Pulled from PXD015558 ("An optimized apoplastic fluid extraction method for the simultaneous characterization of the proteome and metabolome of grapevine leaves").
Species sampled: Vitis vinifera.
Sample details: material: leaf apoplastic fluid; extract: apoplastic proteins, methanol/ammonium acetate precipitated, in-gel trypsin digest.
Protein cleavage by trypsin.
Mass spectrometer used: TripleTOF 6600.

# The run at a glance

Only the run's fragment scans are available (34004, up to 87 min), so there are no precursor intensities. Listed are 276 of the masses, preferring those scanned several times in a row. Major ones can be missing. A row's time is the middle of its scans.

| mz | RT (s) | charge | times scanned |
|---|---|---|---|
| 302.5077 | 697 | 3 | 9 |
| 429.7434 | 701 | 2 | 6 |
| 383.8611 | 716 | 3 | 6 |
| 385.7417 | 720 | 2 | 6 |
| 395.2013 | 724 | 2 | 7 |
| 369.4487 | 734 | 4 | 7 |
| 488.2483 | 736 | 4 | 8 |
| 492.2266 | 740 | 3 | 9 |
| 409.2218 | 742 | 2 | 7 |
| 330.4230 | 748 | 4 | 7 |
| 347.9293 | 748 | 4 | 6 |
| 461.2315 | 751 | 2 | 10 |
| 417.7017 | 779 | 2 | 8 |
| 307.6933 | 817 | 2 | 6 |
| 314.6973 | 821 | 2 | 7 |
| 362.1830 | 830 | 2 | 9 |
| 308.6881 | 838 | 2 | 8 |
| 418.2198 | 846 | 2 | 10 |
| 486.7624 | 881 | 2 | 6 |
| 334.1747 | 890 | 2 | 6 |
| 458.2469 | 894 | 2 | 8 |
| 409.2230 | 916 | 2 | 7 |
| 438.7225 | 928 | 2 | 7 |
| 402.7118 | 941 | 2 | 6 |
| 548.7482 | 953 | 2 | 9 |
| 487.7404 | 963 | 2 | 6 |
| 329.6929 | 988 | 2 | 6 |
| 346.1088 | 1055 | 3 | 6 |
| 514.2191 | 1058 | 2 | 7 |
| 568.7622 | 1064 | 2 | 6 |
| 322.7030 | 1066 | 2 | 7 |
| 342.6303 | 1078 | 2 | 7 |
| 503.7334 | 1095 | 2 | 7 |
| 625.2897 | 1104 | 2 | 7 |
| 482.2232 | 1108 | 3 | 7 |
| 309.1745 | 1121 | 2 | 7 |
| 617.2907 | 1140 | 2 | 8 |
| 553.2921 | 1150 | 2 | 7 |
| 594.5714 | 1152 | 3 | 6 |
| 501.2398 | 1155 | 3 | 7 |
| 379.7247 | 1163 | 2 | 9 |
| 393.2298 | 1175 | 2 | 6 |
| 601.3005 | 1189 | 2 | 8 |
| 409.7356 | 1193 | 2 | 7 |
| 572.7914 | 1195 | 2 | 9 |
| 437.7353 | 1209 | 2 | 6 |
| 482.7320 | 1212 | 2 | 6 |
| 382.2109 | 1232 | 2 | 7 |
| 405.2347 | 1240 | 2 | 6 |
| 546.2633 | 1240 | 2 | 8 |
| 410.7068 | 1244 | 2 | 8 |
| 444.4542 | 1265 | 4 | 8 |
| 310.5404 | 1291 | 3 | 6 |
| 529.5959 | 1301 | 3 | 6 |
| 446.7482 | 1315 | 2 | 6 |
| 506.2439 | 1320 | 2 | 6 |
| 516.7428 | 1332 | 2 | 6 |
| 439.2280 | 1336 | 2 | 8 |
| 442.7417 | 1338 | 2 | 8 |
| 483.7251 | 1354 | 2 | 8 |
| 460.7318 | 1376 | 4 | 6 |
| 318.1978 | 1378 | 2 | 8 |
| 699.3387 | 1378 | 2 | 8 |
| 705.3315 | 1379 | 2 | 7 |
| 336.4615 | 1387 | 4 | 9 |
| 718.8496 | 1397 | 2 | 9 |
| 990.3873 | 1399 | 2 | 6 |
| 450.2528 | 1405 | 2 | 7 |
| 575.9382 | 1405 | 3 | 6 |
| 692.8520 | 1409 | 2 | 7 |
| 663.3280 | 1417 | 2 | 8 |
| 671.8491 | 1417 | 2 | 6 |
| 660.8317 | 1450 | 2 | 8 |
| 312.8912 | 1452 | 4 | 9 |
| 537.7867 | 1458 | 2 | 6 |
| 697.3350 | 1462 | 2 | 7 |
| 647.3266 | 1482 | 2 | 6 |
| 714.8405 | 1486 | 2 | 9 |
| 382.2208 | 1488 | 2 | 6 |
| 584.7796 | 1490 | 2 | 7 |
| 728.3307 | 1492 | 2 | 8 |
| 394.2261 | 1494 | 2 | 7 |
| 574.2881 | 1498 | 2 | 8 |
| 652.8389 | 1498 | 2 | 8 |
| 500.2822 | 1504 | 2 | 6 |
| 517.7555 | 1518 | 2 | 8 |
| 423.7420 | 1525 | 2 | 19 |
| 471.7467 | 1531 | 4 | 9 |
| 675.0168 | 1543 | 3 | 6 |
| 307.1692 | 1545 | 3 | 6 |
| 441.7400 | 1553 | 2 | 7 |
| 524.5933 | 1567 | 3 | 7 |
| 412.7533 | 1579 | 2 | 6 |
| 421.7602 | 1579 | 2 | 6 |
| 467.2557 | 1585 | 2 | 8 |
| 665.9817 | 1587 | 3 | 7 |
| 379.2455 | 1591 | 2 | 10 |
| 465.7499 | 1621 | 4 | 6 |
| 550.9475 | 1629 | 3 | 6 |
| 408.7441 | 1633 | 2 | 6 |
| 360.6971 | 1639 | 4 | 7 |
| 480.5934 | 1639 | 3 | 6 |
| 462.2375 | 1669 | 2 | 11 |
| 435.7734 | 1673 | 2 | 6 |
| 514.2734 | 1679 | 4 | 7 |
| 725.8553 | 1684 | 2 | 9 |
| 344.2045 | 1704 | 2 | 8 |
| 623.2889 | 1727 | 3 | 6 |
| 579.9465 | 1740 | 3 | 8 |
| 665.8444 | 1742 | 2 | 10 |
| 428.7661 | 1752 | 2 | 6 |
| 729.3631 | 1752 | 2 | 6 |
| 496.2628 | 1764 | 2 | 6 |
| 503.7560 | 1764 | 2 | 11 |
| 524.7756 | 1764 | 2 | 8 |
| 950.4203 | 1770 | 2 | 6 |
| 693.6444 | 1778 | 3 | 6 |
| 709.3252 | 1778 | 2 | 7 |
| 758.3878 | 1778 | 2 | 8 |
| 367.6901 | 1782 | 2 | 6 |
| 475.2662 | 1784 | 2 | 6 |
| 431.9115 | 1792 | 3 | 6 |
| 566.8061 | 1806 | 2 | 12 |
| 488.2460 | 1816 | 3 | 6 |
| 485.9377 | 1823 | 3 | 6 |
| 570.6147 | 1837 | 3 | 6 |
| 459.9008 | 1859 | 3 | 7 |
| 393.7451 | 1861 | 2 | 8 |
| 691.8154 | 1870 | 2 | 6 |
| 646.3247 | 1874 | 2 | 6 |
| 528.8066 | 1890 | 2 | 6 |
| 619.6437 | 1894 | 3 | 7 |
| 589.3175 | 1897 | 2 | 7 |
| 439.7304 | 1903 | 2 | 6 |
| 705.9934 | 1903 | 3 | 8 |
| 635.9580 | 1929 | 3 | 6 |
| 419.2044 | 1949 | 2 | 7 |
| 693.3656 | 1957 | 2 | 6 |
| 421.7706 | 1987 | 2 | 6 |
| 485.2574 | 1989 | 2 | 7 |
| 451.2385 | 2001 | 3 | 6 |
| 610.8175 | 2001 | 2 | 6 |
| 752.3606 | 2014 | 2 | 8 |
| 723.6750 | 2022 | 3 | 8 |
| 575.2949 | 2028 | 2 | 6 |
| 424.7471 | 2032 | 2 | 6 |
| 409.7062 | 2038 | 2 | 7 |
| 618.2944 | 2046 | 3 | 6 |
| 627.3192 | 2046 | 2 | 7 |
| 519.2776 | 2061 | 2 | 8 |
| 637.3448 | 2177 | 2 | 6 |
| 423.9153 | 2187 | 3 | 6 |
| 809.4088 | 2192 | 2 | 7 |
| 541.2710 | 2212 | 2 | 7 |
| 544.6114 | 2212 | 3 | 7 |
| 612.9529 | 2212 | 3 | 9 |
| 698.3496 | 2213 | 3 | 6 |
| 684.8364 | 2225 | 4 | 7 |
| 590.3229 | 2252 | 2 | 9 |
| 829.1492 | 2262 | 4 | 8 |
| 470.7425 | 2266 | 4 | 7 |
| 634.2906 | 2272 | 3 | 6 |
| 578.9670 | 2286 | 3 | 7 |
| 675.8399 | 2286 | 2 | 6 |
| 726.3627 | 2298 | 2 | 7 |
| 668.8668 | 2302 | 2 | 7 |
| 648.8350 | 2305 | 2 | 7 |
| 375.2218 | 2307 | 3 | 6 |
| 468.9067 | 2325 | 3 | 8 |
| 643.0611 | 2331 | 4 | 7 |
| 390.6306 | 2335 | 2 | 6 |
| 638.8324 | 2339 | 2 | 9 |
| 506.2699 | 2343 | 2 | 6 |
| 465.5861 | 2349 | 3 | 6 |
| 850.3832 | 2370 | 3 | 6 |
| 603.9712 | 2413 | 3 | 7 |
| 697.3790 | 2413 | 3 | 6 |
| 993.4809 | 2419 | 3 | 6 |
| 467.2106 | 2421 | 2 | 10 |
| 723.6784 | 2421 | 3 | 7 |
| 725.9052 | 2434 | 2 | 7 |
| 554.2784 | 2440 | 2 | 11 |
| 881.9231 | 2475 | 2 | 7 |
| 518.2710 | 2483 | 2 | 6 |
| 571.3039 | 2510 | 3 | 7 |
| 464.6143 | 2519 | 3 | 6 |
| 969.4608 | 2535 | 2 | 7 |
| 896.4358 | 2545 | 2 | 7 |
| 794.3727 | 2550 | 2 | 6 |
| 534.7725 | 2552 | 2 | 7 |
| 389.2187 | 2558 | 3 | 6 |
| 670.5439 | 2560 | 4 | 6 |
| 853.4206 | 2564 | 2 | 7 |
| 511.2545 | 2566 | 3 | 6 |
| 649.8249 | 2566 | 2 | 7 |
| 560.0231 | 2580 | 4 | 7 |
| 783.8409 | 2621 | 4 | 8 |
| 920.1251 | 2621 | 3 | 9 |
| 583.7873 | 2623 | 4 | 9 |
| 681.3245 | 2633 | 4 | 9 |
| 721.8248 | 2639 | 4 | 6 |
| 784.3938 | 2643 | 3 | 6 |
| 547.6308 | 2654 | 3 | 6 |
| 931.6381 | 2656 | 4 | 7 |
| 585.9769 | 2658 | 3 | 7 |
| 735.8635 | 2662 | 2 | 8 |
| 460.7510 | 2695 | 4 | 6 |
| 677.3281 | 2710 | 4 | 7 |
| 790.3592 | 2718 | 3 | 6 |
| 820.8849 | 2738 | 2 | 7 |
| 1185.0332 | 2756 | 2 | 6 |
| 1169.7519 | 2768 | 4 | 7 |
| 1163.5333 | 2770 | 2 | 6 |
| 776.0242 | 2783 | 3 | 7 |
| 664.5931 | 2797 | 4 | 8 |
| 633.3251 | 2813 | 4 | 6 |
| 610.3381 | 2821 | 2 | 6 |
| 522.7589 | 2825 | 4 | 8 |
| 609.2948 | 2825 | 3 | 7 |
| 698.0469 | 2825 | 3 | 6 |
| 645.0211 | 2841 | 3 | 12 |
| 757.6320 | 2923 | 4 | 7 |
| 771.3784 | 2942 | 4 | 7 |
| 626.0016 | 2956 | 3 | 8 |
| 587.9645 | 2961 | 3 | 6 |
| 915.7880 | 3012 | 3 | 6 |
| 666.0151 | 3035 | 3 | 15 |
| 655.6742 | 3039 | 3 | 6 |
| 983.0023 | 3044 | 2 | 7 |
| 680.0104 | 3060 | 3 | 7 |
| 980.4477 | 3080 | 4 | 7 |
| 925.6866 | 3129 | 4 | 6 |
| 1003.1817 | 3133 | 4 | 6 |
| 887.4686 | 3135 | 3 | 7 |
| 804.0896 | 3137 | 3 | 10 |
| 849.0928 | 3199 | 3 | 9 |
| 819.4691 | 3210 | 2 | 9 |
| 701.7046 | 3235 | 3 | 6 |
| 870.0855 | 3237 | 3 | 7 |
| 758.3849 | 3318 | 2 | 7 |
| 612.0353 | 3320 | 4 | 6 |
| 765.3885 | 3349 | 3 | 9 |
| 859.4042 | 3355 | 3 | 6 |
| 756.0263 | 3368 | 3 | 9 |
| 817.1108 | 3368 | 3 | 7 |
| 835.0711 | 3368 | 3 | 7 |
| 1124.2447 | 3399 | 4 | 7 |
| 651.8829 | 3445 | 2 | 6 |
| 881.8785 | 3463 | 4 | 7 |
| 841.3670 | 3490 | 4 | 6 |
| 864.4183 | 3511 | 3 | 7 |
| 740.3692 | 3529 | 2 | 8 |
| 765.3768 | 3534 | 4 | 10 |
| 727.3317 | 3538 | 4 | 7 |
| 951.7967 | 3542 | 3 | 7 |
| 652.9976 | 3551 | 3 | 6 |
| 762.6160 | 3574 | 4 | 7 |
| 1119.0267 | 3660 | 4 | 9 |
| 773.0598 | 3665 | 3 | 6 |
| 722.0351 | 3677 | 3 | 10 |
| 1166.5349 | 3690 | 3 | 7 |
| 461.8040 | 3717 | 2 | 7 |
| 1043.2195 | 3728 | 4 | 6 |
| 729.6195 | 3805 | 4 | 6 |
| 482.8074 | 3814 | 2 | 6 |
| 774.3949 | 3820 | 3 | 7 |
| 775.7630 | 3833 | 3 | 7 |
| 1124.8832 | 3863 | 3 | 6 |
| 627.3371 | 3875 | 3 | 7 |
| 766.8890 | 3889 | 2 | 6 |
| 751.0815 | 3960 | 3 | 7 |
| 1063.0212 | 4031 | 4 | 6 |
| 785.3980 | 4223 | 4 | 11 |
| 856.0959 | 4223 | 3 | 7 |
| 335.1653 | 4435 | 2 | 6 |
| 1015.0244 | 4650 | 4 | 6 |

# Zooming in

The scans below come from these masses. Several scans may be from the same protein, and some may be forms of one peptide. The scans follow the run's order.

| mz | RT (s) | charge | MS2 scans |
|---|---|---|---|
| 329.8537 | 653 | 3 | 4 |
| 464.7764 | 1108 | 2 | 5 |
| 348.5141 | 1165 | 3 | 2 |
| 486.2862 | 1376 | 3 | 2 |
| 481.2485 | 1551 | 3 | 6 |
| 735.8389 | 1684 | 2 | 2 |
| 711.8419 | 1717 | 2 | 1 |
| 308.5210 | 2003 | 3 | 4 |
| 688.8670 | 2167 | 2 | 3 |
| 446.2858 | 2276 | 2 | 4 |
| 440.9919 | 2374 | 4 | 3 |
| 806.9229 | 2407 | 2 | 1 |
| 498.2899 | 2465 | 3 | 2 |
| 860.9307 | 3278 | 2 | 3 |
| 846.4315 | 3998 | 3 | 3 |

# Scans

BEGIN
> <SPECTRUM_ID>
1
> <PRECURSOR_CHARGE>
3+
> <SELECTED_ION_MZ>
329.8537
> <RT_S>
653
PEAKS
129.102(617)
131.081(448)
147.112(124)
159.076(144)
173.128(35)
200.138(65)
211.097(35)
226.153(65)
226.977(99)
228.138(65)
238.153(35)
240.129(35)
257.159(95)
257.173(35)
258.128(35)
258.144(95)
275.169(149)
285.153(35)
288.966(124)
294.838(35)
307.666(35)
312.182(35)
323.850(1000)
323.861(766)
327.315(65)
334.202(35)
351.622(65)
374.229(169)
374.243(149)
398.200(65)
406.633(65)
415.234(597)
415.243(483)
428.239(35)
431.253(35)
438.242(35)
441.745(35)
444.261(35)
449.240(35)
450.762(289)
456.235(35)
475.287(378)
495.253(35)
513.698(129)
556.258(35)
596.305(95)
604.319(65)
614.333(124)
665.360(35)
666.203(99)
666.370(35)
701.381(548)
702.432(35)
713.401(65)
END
Peak labels:
147.112 y1
275.169 y2
374.243 y3
475.287 y4
238.153 y4^2+
604.319 y5
701.381 y6
415.243 y7^2+
450.762 y8^2+
159.076 b2
614.333 b6
307.666 b6^2+
713.401 b7
129.102 y1-H2O
257.159 y2-H2O
258.144 y2-NH3
441.745 y8-H2O^2+
495.253 b5-H2O
596.305 b6-H2O
131.081 a2
323.850 p-H2O^3+
200.138 int. AK
226.153 int. KP
228.138 int. VQ
Interpretation: SAKPETVQK [confident]

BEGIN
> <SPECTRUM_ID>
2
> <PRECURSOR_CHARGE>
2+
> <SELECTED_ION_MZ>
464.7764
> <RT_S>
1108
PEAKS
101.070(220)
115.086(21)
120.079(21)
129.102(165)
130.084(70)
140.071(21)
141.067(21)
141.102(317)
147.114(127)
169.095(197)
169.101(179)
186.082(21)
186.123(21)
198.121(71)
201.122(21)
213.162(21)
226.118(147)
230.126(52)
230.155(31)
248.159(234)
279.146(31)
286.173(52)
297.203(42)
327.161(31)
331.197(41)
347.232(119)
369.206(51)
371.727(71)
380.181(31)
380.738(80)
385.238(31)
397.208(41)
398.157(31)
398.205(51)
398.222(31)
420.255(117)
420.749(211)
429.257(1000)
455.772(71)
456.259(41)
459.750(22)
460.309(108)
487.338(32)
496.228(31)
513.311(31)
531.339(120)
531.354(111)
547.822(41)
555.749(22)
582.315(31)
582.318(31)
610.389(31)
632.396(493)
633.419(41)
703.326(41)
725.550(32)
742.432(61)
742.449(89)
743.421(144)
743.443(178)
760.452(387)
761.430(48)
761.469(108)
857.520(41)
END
Peak labels:
147.114 y1
347.232 y3
460.309 y4
531.354 y5
632.396 y6
226.118 b2
398.205 b4
582.318 b6
129.102 y1-H2O
130.084 y1-NH3
279.146 b3-H2O
380.181 b4-H2O
101.070 a1
198.121 a2
455.772 p-H2O^2+
456.259 p-NH3^2+
286.173 int. TAI
Interpretation: QPATAIISK [fairly confident]

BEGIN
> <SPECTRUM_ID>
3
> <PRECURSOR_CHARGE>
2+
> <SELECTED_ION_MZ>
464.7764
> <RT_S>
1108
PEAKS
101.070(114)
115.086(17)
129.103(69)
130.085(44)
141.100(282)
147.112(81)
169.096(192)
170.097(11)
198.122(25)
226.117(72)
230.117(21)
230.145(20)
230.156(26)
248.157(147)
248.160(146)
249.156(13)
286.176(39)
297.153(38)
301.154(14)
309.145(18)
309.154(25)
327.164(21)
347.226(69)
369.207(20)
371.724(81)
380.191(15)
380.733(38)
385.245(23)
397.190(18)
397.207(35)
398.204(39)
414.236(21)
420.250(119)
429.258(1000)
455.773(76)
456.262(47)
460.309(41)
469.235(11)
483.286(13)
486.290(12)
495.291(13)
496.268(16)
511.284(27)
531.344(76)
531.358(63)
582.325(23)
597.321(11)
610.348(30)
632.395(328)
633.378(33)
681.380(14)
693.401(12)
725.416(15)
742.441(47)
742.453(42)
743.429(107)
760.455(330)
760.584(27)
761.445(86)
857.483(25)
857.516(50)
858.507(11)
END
The same precursor as scan 2 and at about the same time. Shared peaks include scan 2's b2, b4, b6, y1, y3, y4, y5 and y6.
Peak labels:
147.112 y1
347.226 y3
460.309 y4
531.344 y5
632.395 y6
226.117 b2
297.153 b3
398.204 b4
469.235 b5
582.325 b6
129.103 y1-H2O
130.085 y1-NH3
380.191 b4-H2O
101.070 a1
198.122 a2
455.773 p-H2O^2+
456.262 p-NH3^2+
286.176 int. TAI
385.245 int. AIIS
Interpretation: QPATAIISK [fairly confident]

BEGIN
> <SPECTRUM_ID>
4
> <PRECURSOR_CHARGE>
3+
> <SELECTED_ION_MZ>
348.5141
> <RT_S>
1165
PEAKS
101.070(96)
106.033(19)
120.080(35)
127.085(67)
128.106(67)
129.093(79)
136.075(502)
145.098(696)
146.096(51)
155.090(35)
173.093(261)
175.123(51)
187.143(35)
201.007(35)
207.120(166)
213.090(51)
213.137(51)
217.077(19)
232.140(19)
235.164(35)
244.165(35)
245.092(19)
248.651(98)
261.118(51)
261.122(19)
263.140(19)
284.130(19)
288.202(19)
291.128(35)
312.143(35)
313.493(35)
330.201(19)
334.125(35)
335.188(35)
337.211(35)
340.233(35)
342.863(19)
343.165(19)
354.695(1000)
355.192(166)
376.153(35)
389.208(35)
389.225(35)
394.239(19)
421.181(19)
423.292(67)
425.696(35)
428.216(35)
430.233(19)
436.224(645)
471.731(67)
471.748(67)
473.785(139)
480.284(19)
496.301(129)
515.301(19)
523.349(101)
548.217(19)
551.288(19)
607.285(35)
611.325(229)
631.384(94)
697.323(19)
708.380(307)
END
Peak labels:
175.123 y1
288.202 y2
213.137 y3^2+
496.301 y4
248.651 y4^2+
611.325 y5
708.380 y6
354.695 y6^2+
436.224 y7^2+
471.748 y8^2+
173.093 b2
548.217 b5
145.098 a2
213.090 int. PD
261.122 int. YP
284.130 int. PDA
376.153 int. YPD
421.181 int. PDAH
136.075 imm. Y
355.192 y6^2+ iso1
Interpretation: TAYPDAHIR [confident]

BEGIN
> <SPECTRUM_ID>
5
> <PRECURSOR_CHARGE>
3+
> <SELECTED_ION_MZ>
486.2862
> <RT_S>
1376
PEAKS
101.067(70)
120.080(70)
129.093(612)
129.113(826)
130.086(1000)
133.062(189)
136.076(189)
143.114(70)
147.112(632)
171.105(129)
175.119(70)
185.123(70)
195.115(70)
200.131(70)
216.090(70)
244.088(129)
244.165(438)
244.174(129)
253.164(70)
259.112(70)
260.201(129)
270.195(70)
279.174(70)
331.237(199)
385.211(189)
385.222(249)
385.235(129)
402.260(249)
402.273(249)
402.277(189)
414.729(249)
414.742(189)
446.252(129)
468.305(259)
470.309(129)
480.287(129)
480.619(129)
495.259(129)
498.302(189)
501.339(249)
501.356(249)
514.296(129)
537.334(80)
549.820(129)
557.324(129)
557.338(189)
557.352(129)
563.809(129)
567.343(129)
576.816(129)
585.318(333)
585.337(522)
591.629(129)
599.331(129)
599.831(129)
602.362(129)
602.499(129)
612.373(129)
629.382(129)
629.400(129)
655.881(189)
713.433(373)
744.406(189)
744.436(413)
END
Peak labels:
147.112 y1
260.201 y2
331.237 y3
402.273 y4
501.339 y5
629.400 y6
744.436 y7
480.287 y9^2+
270.195 b2
385.222 b3
498.302 b4
585.337 b5
713.433 b6
414.729 b7^2+
563.809 b10^2+
599.331 b11^2+
655.881 b12^2+
130.086 y1-NH3
385.235 y4-NH3
612.373 y6-NH3
253.164 b2-NH3
567.343 b5-H2O
470.309 a4
557.338 a5
480.619 p-NH3^3+
129.113 imm. R
599.831 b11^2+ iso1
Interpretation: IRDISKDQVAALK [confident]

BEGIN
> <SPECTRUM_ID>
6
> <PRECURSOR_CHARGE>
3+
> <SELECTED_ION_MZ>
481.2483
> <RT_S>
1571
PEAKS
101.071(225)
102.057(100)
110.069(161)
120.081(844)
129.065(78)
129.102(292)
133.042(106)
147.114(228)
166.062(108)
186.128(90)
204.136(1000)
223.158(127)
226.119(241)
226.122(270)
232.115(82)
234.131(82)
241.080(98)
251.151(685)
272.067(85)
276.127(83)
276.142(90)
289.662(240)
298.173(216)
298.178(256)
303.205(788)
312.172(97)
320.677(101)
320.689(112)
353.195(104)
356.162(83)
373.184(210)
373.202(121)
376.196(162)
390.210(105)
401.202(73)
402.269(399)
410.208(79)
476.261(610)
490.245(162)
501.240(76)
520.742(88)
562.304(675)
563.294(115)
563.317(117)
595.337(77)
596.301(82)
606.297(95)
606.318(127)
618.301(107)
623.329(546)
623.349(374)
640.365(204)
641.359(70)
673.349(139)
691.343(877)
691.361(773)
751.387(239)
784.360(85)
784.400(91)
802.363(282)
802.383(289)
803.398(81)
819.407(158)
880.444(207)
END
Peak labels:
147.114 y1
204.136 y2
303.205 y3
402.269 y4
562.304 y5
691.343 y6
819.407 y7
410.208 y7^2+
596.301 y10^2+
251.151 b2
476.261 b4
623.329 b5
312.172 b5^2+
751.387 b6
376.196 b6^2+
880.444 b7
520.742 b8^2+
129.102 y1-H2O
186.128 y2-H2O
673.349 y6-H2O
802.383 y7-NH3
401.202 y7-H2O^2+
606.297 b5-NH3
223.158 a2
595.337 a5
226.119 int. PQ
373.184 int. PQF
101.071 imm. Q
102.057 imm. E
110.069 imm. H
120.081 imm. F
133.042 imm. C(cam)
803.398 y7-NH3 iso1
Interpretation: LHPQFQEC(+57.02)VVGK [confident]

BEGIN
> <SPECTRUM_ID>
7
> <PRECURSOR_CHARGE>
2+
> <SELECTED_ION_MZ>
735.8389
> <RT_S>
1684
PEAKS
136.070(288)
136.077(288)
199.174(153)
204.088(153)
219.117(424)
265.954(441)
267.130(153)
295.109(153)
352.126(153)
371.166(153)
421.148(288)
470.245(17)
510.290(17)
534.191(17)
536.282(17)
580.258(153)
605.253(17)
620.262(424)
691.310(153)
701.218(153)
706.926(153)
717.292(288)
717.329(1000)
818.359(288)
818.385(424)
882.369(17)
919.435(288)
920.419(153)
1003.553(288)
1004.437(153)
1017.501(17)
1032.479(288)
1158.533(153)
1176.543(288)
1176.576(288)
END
Peak labels:
620.262 y5
717.329 y6
818.359 y7
919.435 y8
1032.479 y9
1176.543 y11
295.109 b2
352.126 b3
1158.533 y11-H2O
580.258 y11-NH3^2+
421.148 b4-H2O
136.077 imm. Y
Interpretation: YMGSLTTPPC(+57.02)SEK [confident]

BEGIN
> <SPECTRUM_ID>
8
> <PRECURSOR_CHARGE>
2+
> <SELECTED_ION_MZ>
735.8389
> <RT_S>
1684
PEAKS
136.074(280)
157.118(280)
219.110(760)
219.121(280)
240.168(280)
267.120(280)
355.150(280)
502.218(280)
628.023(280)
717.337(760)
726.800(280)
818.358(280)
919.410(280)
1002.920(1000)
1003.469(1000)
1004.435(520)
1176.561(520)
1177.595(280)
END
Same precursor as scan 7 and at about the same time. The peaks in common include that scan's y6, y7 and y11.
Peak labels:
717.337 y6
818.358 y7
919.410 y8
1176.561 y11
267.120 a2
726.800 p-H2O^2+
136.074 imm. Y
Interpretation: YMGSLTTPPC(+57.02)SEK [fairly confident]

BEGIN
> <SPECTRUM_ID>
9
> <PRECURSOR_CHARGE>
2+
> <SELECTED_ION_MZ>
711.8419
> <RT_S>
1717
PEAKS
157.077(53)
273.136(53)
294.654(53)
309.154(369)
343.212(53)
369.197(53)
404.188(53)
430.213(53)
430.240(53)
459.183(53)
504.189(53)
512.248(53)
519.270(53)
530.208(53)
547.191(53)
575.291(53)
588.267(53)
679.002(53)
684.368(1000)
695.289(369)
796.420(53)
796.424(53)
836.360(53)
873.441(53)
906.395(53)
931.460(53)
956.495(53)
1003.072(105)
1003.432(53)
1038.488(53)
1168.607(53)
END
Peak labels: -
Interpretation: not identified

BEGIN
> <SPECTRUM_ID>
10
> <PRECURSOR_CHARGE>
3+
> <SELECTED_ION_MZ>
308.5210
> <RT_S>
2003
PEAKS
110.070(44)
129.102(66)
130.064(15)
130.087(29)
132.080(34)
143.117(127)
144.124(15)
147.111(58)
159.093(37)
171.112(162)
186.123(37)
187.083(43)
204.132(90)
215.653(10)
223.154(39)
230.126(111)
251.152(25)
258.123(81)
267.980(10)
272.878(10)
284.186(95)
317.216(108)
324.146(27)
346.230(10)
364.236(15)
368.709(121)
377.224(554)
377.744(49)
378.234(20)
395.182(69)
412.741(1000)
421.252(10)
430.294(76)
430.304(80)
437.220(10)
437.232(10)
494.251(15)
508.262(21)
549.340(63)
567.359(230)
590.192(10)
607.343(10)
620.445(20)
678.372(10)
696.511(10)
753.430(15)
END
Peak labels:
147.111 y1
204.132 y2
317.216 y3
430.304 y4
215.653 y4^2+
567.359 y5
284.186 y5^2+
753.430 y6
377.224 y6^2+
412.741 y7^2+
171.112 b2
494.251 b4
607.343 b5
129.102 y1-H2O
130.087 y1-NH3
186.123 y2-H2O
368.709 y6-NH3^2+
143.117 a2
223.154 int. HI-CO
230.126 int. AW-CO
251.152 int. HI
258.123 int. AW
324.146 int. WH
364.236 int. HIL
395.182 int. AWH
421.252 int. HILG
437.232 int. WHI
508.262 int. AWHI
110.070 imm. H
159.093 imm. W
Interpretation: VAWHILGK [confident]

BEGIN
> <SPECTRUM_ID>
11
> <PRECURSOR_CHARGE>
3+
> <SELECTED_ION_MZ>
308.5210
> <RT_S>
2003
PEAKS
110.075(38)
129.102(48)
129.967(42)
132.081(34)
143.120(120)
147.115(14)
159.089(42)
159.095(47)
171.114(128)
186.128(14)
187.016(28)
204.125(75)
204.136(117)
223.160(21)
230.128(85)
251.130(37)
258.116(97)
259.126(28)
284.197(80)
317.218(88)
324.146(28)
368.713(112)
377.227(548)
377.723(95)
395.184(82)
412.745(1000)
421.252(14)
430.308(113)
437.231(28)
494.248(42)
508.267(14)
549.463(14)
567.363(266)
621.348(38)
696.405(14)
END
The same precursor as scan 10 and at about the same time. Shared peaks include that scan's b4, y1, y2, y3, y4, y5, y6^2+ and y7^2+.
Peak labels:
147.115 y1
204.136 y2
317.218 y3
430.308 y4
567.363 y5
377.227 y6^2+
412.745 y7^2+
171.114 b2
494.248 b4
129.102 y1-H2O
186.128 y2-H2O
368.713 y6-NH3^2+
143.120 a2
284.197 int. ILG
324.146 int. WH
395.184 int. AWH
421.252 int. HILG
437.231 int. WHI
508.267 int. AWHI
110.075 imm. H
159.089 imm. W
377.723 y6^2+ iso1
Interpretation: VAWHILGK [confident]

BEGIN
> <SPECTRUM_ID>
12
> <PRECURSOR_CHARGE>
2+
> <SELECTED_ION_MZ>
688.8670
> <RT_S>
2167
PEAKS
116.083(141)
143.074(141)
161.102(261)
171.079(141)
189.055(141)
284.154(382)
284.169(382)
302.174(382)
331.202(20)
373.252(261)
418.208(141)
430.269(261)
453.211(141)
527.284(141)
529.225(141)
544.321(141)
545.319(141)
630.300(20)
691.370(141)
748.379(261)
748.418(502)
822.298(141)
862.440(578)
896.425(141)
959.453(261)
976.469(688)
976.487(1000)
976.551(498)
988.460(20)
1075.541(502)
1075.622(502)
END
Peak labels:
331.202 y3
430.269 y4
544.321 y5
691.370 y6
748.418 y7
862.440 y8
976.487 y9
1075.541 y10
302.174 b3
527.284 y5-NH3
959.453 y9-NH3
171.079 b2-H2O
284.154 b3-H2O
418.208 int. GFNV
Interpretation: STLVNNGFNVGVR [confident]

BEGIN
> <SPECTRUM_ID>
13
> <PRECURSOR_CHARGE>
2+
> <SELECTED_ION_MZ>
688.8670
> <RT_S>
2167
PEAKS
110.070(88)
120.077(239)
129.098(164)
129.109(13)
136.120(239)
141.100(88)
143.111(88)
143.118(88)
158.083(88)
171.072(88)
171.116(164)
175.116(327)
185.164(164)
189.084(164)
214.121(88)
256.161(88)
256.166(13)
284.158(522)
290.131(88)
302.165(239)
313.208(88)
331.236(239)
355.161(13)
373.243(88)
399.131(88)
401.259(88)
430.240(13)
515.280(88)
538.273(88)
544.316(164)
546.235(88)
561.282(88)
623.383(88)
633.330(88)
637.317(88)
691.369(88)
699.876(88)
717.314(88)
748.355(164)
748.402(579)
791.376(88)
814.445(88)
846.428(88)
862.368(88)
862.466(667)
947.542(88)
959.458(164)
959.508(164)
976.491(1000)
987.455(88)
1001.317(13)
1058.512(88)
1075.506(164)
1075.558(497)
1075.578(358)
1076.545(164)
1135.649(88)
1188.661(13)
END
Same precursor as scan 12 and at about the same time. Recurring here: scan 12's y5, y6, y7, y9 and y10.
Peak labels:
175.116 y1
544.316 y5
691.369 y6
748.402 y7
862.466 y8
976.491 y9
1075.558 y10
538.273 y10^2+
1188.661 y11
189.084 b2
302.165 b3
515.280 b5
959.458 y9-NH3
1058.512 y10-NH3
171.072 b2-H2O
284.158 b3-H2O
214.121 int. VN
256.161 int. VGV
120.077 imm. F
1076.545 y10 iso1
Interpretation: STLVNNGFNVGVR [confident]

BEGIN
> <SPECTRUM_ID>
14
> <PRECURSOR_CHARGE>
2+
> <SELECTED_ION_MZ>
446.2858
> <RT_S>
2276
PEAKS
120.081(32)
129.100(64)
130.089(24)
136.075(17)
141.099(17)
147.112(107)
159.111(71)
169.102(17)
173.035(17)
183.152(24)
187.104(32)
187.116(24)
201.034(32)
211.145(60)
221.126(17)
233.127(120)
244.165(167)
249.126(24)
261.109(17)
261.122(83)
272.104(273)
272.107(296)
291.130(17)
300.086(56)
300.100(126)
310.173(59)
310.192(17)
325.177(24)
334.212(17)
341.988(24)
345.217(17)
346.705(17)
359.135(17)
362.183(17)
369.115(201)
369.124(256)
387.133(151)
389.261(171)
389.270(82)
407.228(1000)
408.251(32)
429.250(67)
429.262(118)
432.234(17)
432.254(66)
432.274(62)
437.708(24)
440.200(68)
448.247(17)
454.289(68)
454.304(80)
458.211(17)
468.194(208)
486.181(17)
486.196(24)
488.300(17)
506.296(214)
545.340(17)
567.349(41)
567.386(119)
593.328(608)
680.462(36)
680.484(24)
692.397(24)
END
Peak labels:
147.112 y1
244.165 y2
454.304 y4
567.386 y5
680.462 y6
389.261 y7^2+
325.177 b3
129.100 y1-H2O
130.089 y1-NH3
Interpretation: NPLLPLPK [fairly confident]

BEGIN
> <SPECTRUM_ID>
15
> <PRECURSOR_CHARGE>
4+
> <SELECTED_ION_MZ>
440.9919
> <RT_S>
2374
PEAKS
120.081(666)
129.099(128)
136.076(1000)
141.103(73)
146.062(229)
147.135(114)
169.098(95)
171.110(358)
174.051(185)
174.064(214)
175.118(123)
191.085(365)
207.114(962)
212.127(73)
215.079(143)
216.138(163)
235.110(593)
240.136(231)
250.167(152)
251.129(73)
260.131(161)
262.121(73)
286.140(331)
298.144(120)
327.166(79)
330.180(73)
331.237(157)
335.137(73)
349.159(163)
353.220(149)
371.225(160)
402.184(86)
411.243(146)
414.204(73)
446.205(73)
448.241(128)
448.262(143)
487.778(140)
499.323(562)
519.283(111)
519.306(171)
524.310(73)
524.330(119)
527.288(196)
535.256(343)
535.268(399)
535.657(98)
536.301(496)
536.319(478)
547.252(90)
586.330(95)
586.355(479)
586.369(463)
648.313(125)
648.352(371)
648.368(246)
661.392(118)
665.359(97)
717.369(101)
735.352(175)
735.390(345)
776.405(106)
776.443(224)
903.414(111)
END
Peak labels:
175.118 y1
411.243 y3
524.330 y4
661.392 y5
487.778 y8^2+
536.301 y9^2+
286.140 b3
527.288 b5
136.076 imm. Y
Interpretation: IDGLQYPAELHLVHR [confident]

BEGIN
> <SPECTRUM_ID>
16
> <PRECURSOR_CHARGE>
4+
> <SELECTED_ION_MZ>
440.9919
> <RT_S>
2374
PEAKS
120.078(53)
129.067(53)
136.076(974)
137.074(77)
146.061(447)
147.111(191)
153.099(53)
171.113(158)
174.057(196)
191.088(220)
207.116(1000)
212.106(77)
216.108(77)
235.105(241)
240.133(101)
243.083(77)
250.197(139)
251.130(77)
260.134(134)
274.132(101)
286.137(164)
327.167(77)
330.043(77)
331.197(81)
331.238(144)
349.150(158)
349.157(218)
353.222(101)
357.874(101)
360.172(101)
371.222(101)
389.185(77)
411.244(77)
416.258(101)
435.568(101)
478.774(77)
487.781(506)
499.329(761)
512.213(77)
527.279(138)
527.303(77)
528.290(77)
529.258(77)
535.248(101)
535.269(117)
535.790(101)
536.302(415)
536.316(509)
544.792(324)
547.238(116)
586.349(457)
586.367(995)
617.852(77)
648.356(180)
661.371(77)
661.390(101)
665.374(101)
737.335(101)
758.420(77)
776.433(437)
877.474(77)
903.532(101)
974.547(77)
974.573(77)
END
The same precursor as scan 15 and at about the same time. Recurring here: that scan's b3, b5, y3, y5, y8^2+ and y9^2+.
Peak labels:
411.244 y3
661.390 y5
331.197 y5^2+
903.532 y7
974.547 y8
487.781 y8^2+
536.302 y9^2+
357.874 y9^3+
617.852 y10^2+
286.137 b3
527.279 b5
478.774 y8-H2O^2+
527.303 y9-H2O^2+
758.420 y13-NH3^2+
389.185 int. QYP
661.371 int. PAELHL
136.076 imm. Y
528.290 b5 iso1
Interpretation: IDGLQYPAELHLVHR [confident]

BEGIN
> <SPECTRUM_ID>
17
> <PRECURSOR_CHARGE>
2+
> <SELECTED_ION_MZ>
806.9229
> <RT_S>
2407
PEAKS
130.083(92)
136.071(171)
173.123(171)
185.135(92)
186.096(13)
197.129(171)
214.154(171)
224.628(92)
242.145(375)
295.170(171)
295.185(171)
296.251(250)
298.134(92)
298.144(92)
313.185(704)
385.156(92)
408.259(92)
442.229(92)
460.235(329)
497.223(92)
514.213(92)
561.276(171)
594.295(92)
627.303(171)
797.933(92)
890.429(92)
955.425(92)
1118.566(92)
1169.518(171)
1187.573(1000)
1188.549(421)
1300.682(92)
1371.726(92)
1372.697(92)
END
Peak labels:
460.235 y4
561.276 y5
890.429 y8
1187.573 y11
594.295 y11^2+
1300.682 y12
1371.726 y13
242.145 b2
313.185 b3
130.083 y1-NH3
442.229 y4-H2O
1169.518 y11-H2O
295.170 b3-H2O
408.259 b4-H2O
214.154 a2
797.933 p-H2O^2+
298.134 int. PAE
514.213 int. PAESE
627.303 int. PAESEL
Interpretation: QLALPAESELTPESK [fairly confident]

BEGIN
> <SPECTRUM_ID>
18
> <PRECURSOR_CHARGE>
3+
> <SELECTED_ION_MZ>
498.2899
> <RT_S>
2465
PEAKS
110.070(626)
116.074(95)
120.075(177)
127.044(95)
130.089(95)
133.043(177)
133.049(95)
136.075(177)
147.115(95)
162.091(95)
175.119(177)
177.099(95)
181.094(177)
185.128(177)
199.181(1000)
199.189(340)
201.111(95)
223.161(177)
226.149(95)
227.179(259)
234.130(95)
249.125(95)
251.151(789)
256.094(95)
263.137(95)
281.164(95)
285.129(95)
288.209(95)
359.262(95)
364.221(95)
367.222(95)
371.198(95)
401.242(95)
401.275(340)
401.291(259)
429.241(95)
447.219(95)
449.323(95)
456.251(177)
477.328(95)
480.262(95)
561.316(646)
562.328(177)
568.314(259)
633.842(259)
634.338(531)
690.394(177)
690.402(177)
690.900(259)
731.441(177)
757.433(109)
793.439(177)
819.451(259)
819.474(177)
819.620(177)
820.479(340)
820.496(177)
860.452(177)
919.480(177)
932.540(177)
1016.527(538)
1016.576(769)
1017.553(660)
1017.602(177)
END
Peak labels:
175.119 y1
288.209 y2
401.291 y3
561.316 y4
281.164 y4^2+
731.441 y6
919.480 y8
1016.576 y9
633.842 y11^2+
690.394 y12^2+
227.179 b2
477.328 b4
819.474 b8
932.540 b9
568.314 y10-H2O^2+
401.242 b8-H2O^2+
199.181 a2
449.323 a4
456.251 int. PSTGL
110.070 imm. H
133.043 imm. C(cam)
562.328 y4 iso1
690.900 y12^2+ iso1
Interpretation: IILHPSTGLC(+57.02)ILR [fairly confident]

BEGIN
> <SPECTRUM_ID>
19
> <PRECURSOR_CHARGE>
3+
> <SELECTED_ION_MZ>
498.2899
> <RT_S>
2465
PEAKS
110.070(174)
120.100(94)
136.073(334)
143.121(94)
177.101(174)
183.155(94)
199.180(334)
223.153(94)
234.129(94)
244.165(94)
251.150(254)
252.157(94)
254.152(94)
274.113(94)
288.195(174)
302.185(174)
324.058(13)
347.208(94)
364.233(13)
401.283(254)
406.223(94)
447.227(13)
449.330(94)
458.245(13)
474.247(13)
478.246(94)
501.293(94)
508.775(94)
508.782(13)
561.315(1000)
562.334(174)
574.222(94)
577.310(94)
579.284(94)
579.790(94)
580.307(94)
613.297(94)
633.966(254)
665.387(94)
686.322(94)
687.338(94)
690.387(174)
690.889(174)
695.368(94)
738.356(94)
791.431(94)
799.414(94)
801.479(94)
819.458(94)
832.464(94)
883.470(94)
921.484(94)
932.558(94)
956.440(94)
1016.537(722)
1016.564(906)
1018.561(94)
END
The same precursor as scan 18 and at about the same time. The peaks in common include scan 18's b8, b9, y3, y4, y9 and y12^2+.
Peak labels:
288.195 y2
401.283 y3
561.315 y4
832.464 y7
1016.564 y9
508.782 y9^2+
577.310 y10^2+
690.387 y12^2+
819.458 b8
932.558 b9
801.479 b8-H2O
199.180 a2
223.153 int. LH-CO
251.150 int. LH
364.233 int. ILH
110.070 imm. H
252.157 int. LH iso1
690.889 y12^2+ iso1
Interpretation: IILHPSTGLC(+57.02)ILR [fairly confident]

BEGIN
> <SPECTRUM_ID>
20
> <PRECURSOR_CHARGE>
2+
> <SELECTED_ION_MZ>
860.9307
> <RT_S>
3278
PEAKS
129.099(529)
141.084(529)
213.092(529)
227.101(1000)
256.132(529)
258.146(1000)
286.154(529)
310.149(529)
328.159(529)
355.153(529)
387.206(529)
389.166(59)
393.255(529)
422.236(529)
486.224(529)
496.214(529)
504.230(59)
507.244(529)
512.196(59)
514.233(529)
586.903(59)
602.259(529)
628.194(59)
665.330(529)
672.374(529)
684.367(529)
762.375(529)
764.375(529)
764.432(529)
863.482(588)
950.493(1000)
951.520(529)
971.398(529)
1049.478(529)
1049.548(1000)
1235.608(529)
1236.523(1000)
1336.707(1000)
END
Peak labels:
422.236 y3
665.330 y5
764.375 y6
863.482 y7
950.493 y8
1049.548 y9
1235.608 y10
1336.707 y11
256.132 b3
486.224 b5
129.099 y1-H2O
258.146 y2-NH3
387.206 int. TWV
514.233 int. PETW
Interpretation: ASPETWVSVVNEFQK [confident]

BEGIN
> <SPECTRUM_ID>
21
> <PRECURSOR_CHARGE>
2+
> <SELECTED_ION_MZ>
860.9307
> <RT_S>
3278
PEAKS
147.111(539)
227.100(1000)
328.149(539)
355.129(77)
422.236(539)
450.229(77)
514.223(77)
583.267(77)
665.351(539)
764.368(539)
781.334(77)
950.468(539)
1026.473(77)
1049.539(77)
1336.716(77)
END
The same precursor as scan 20 and at about the same time. Shared peaks include scan 20's y3, y6, y9 and y11.
Peak labels:
147.111 y1
422.236 y3
665.351 y5
764.368 y6
950.468 y8
1049.539 y9
1336.716 y11
227.100 int. PE
328.149 int. PET
514.223 int. PETW
Interpretation: ASPETWVSVVNEFQK [confident]

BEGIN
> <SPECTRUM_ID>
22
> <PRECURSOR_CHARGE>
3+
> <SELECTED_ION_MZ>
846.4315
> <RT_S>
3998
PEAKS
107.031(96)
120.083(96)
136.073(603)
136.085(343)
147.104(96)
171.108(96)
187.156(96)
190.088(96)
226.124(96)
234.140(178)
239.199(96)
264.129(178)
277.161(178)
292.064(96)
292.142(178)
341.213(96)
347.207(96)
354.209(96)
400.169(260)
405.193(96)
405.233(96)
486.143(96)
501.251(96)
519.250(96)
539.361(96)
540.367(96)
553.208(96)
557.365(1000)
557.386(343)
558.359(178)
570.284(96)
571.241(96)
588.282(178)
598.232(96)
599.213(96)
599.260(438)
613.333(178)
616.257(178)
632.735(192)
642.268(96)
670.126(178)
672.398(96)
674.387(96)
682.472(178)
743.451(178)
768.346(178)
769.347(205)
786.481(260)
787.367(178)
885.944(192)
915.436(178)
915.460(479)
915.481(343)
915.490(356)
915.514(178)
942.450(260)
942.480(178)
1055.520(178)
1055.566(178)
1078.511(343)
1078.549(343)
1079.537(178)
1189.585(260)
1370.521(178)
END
Peak labels:
234.140 y2
557.365 y5
672.398 y6
743.451 y7
915.481 y9
1078.549 y10
616.257 b6
942.450 b10
1055.520 b11
539.361 y5-H2O
1189.585 y11-NH3
486.143 b5-NH3
598.232 b6-H2O
599.213 b6-NH3
768.346 b8-H2O
769.347 b8-NH3
136.073 imm. Y
558.359 y5 iso1
1079.537 y10 iso1
Interpretation: TDDGNIAVVGILYQYGDADPLLSK [fairly confident]

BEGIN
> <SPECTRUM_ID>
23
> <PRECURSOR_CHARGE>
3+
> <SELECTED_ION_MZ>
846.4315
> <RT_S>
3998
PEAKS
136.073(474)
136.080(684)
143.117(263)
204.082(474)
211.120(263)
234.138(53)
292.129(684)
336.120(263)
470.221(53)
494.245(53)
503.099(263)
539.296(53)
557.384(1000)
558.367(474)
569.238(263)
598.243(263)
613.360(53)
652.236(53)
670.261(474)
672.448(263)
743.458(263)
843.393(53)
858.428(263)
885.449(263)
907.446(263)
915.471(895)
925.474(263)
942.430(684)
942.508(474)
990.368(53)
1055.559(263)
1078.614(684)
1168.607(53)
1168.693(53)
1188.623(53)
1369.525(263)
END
The same precursor as scan 22 and at about the same time. The peaks in common include scan 22's b10, y2, y7 and y9.
Peak labels:
234.138 y2
557.384 y5
743.458 y7
858.428 y8
915.471 y9
885.449 b9
942.430 b10
1055.559 b11
1168.607 b12
1188.623 y11-H2O
598.243 b6-H2O
670.261 b7-NH3
292.129 int. YQ
336.120 int. YGD
136.073 imm. Y
Interpretation: TDDGNIAVVGILYQYGDADPLLSK [fairly confident]

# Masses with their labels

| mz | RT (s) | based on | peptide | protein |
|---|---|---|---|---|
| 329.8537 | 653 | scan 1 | SAKPETVQK | Acyl carrier protein (A0A438HHU1) |
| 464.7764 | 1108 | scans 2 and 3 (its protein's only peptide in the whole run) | QPATAIISK | CIPK2 (rests on one peptide) |
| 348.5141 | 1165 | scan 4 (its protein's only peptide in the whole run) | TAYPDAHIR | RBCS (rests on one peptide) |
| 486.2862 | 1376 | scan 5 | IRDISKDQVAALK | Carbonic anhydrase (A0ABY9CE38) |
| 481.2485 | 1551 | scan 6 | LHPQFQEC(+57.02)VVGK | Carbonic anhydrase (A0ABY9CE38) |
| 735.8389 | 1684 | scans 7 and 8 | YMGSLTTPPC(+57.02)SEK | Carbonic anhydrase (A0ABY9CE38) |
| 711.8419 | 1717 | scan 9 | unassigned | - |
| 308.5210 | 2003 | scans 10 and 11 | VAWHILGK | Carbonic anhydrase (A0ABY9CE38) |
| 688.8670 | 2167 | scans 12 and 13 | STLVNNGFNVGVR | Carbonic anhydrase (A0ABY9CE38) |
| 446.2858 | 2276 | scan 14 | NPLLPLPK | beta-glucosidase (A0A438HBC6) |
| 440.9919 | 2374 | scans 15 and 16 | IDGLQYPAELHLVHR | Carbonic anhydrase (A0ABY9CE38) |
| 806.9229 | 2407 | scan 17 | QLALPAESELTPESK | Acyl carrier protein (A0A438HHU1) |
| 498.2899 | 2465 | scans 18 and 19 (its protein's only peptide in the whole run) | IILHPSTGLC(+57.02)ILR | Glycoside hydrolase family 5 domain-containing protein (A0ABY9DYF2) (rests on one peptide) |
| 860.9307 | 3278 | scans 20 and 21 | ASPETWVSVVNEFQK | beta-glucosidase (A0A438HBC6) |
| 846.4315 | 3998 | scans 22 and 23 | TDDGNIAVVGILYQYGDADPLLSK | Carbonic anhydrase (A0ABY9CE38) |

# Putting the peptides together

- Scans 1 and 17: 2 peptides of Acyl carrier protein (ACL1_1, A0A438HHU1). These scans cover residues 98-106 and 114-128 of its 182 residues.
- Scans 5, 6, 7, 8, 10, 11, 12, 13, 15, 16, 22 and 23: 7 peptides of Carbonic anhydrase (VitviT2T_012530, A0ABY9CE38). These scans cover residues 58-69, 99-111, 141-179 and 220-253 of its 287 residues.
- Scans 14, 20 and 21: 2 peptides of beta-glucosidase (BACOVA_02659_9, A0A438HBC6). These scans cover residues 88-102 and 521-528 of its 726 residues.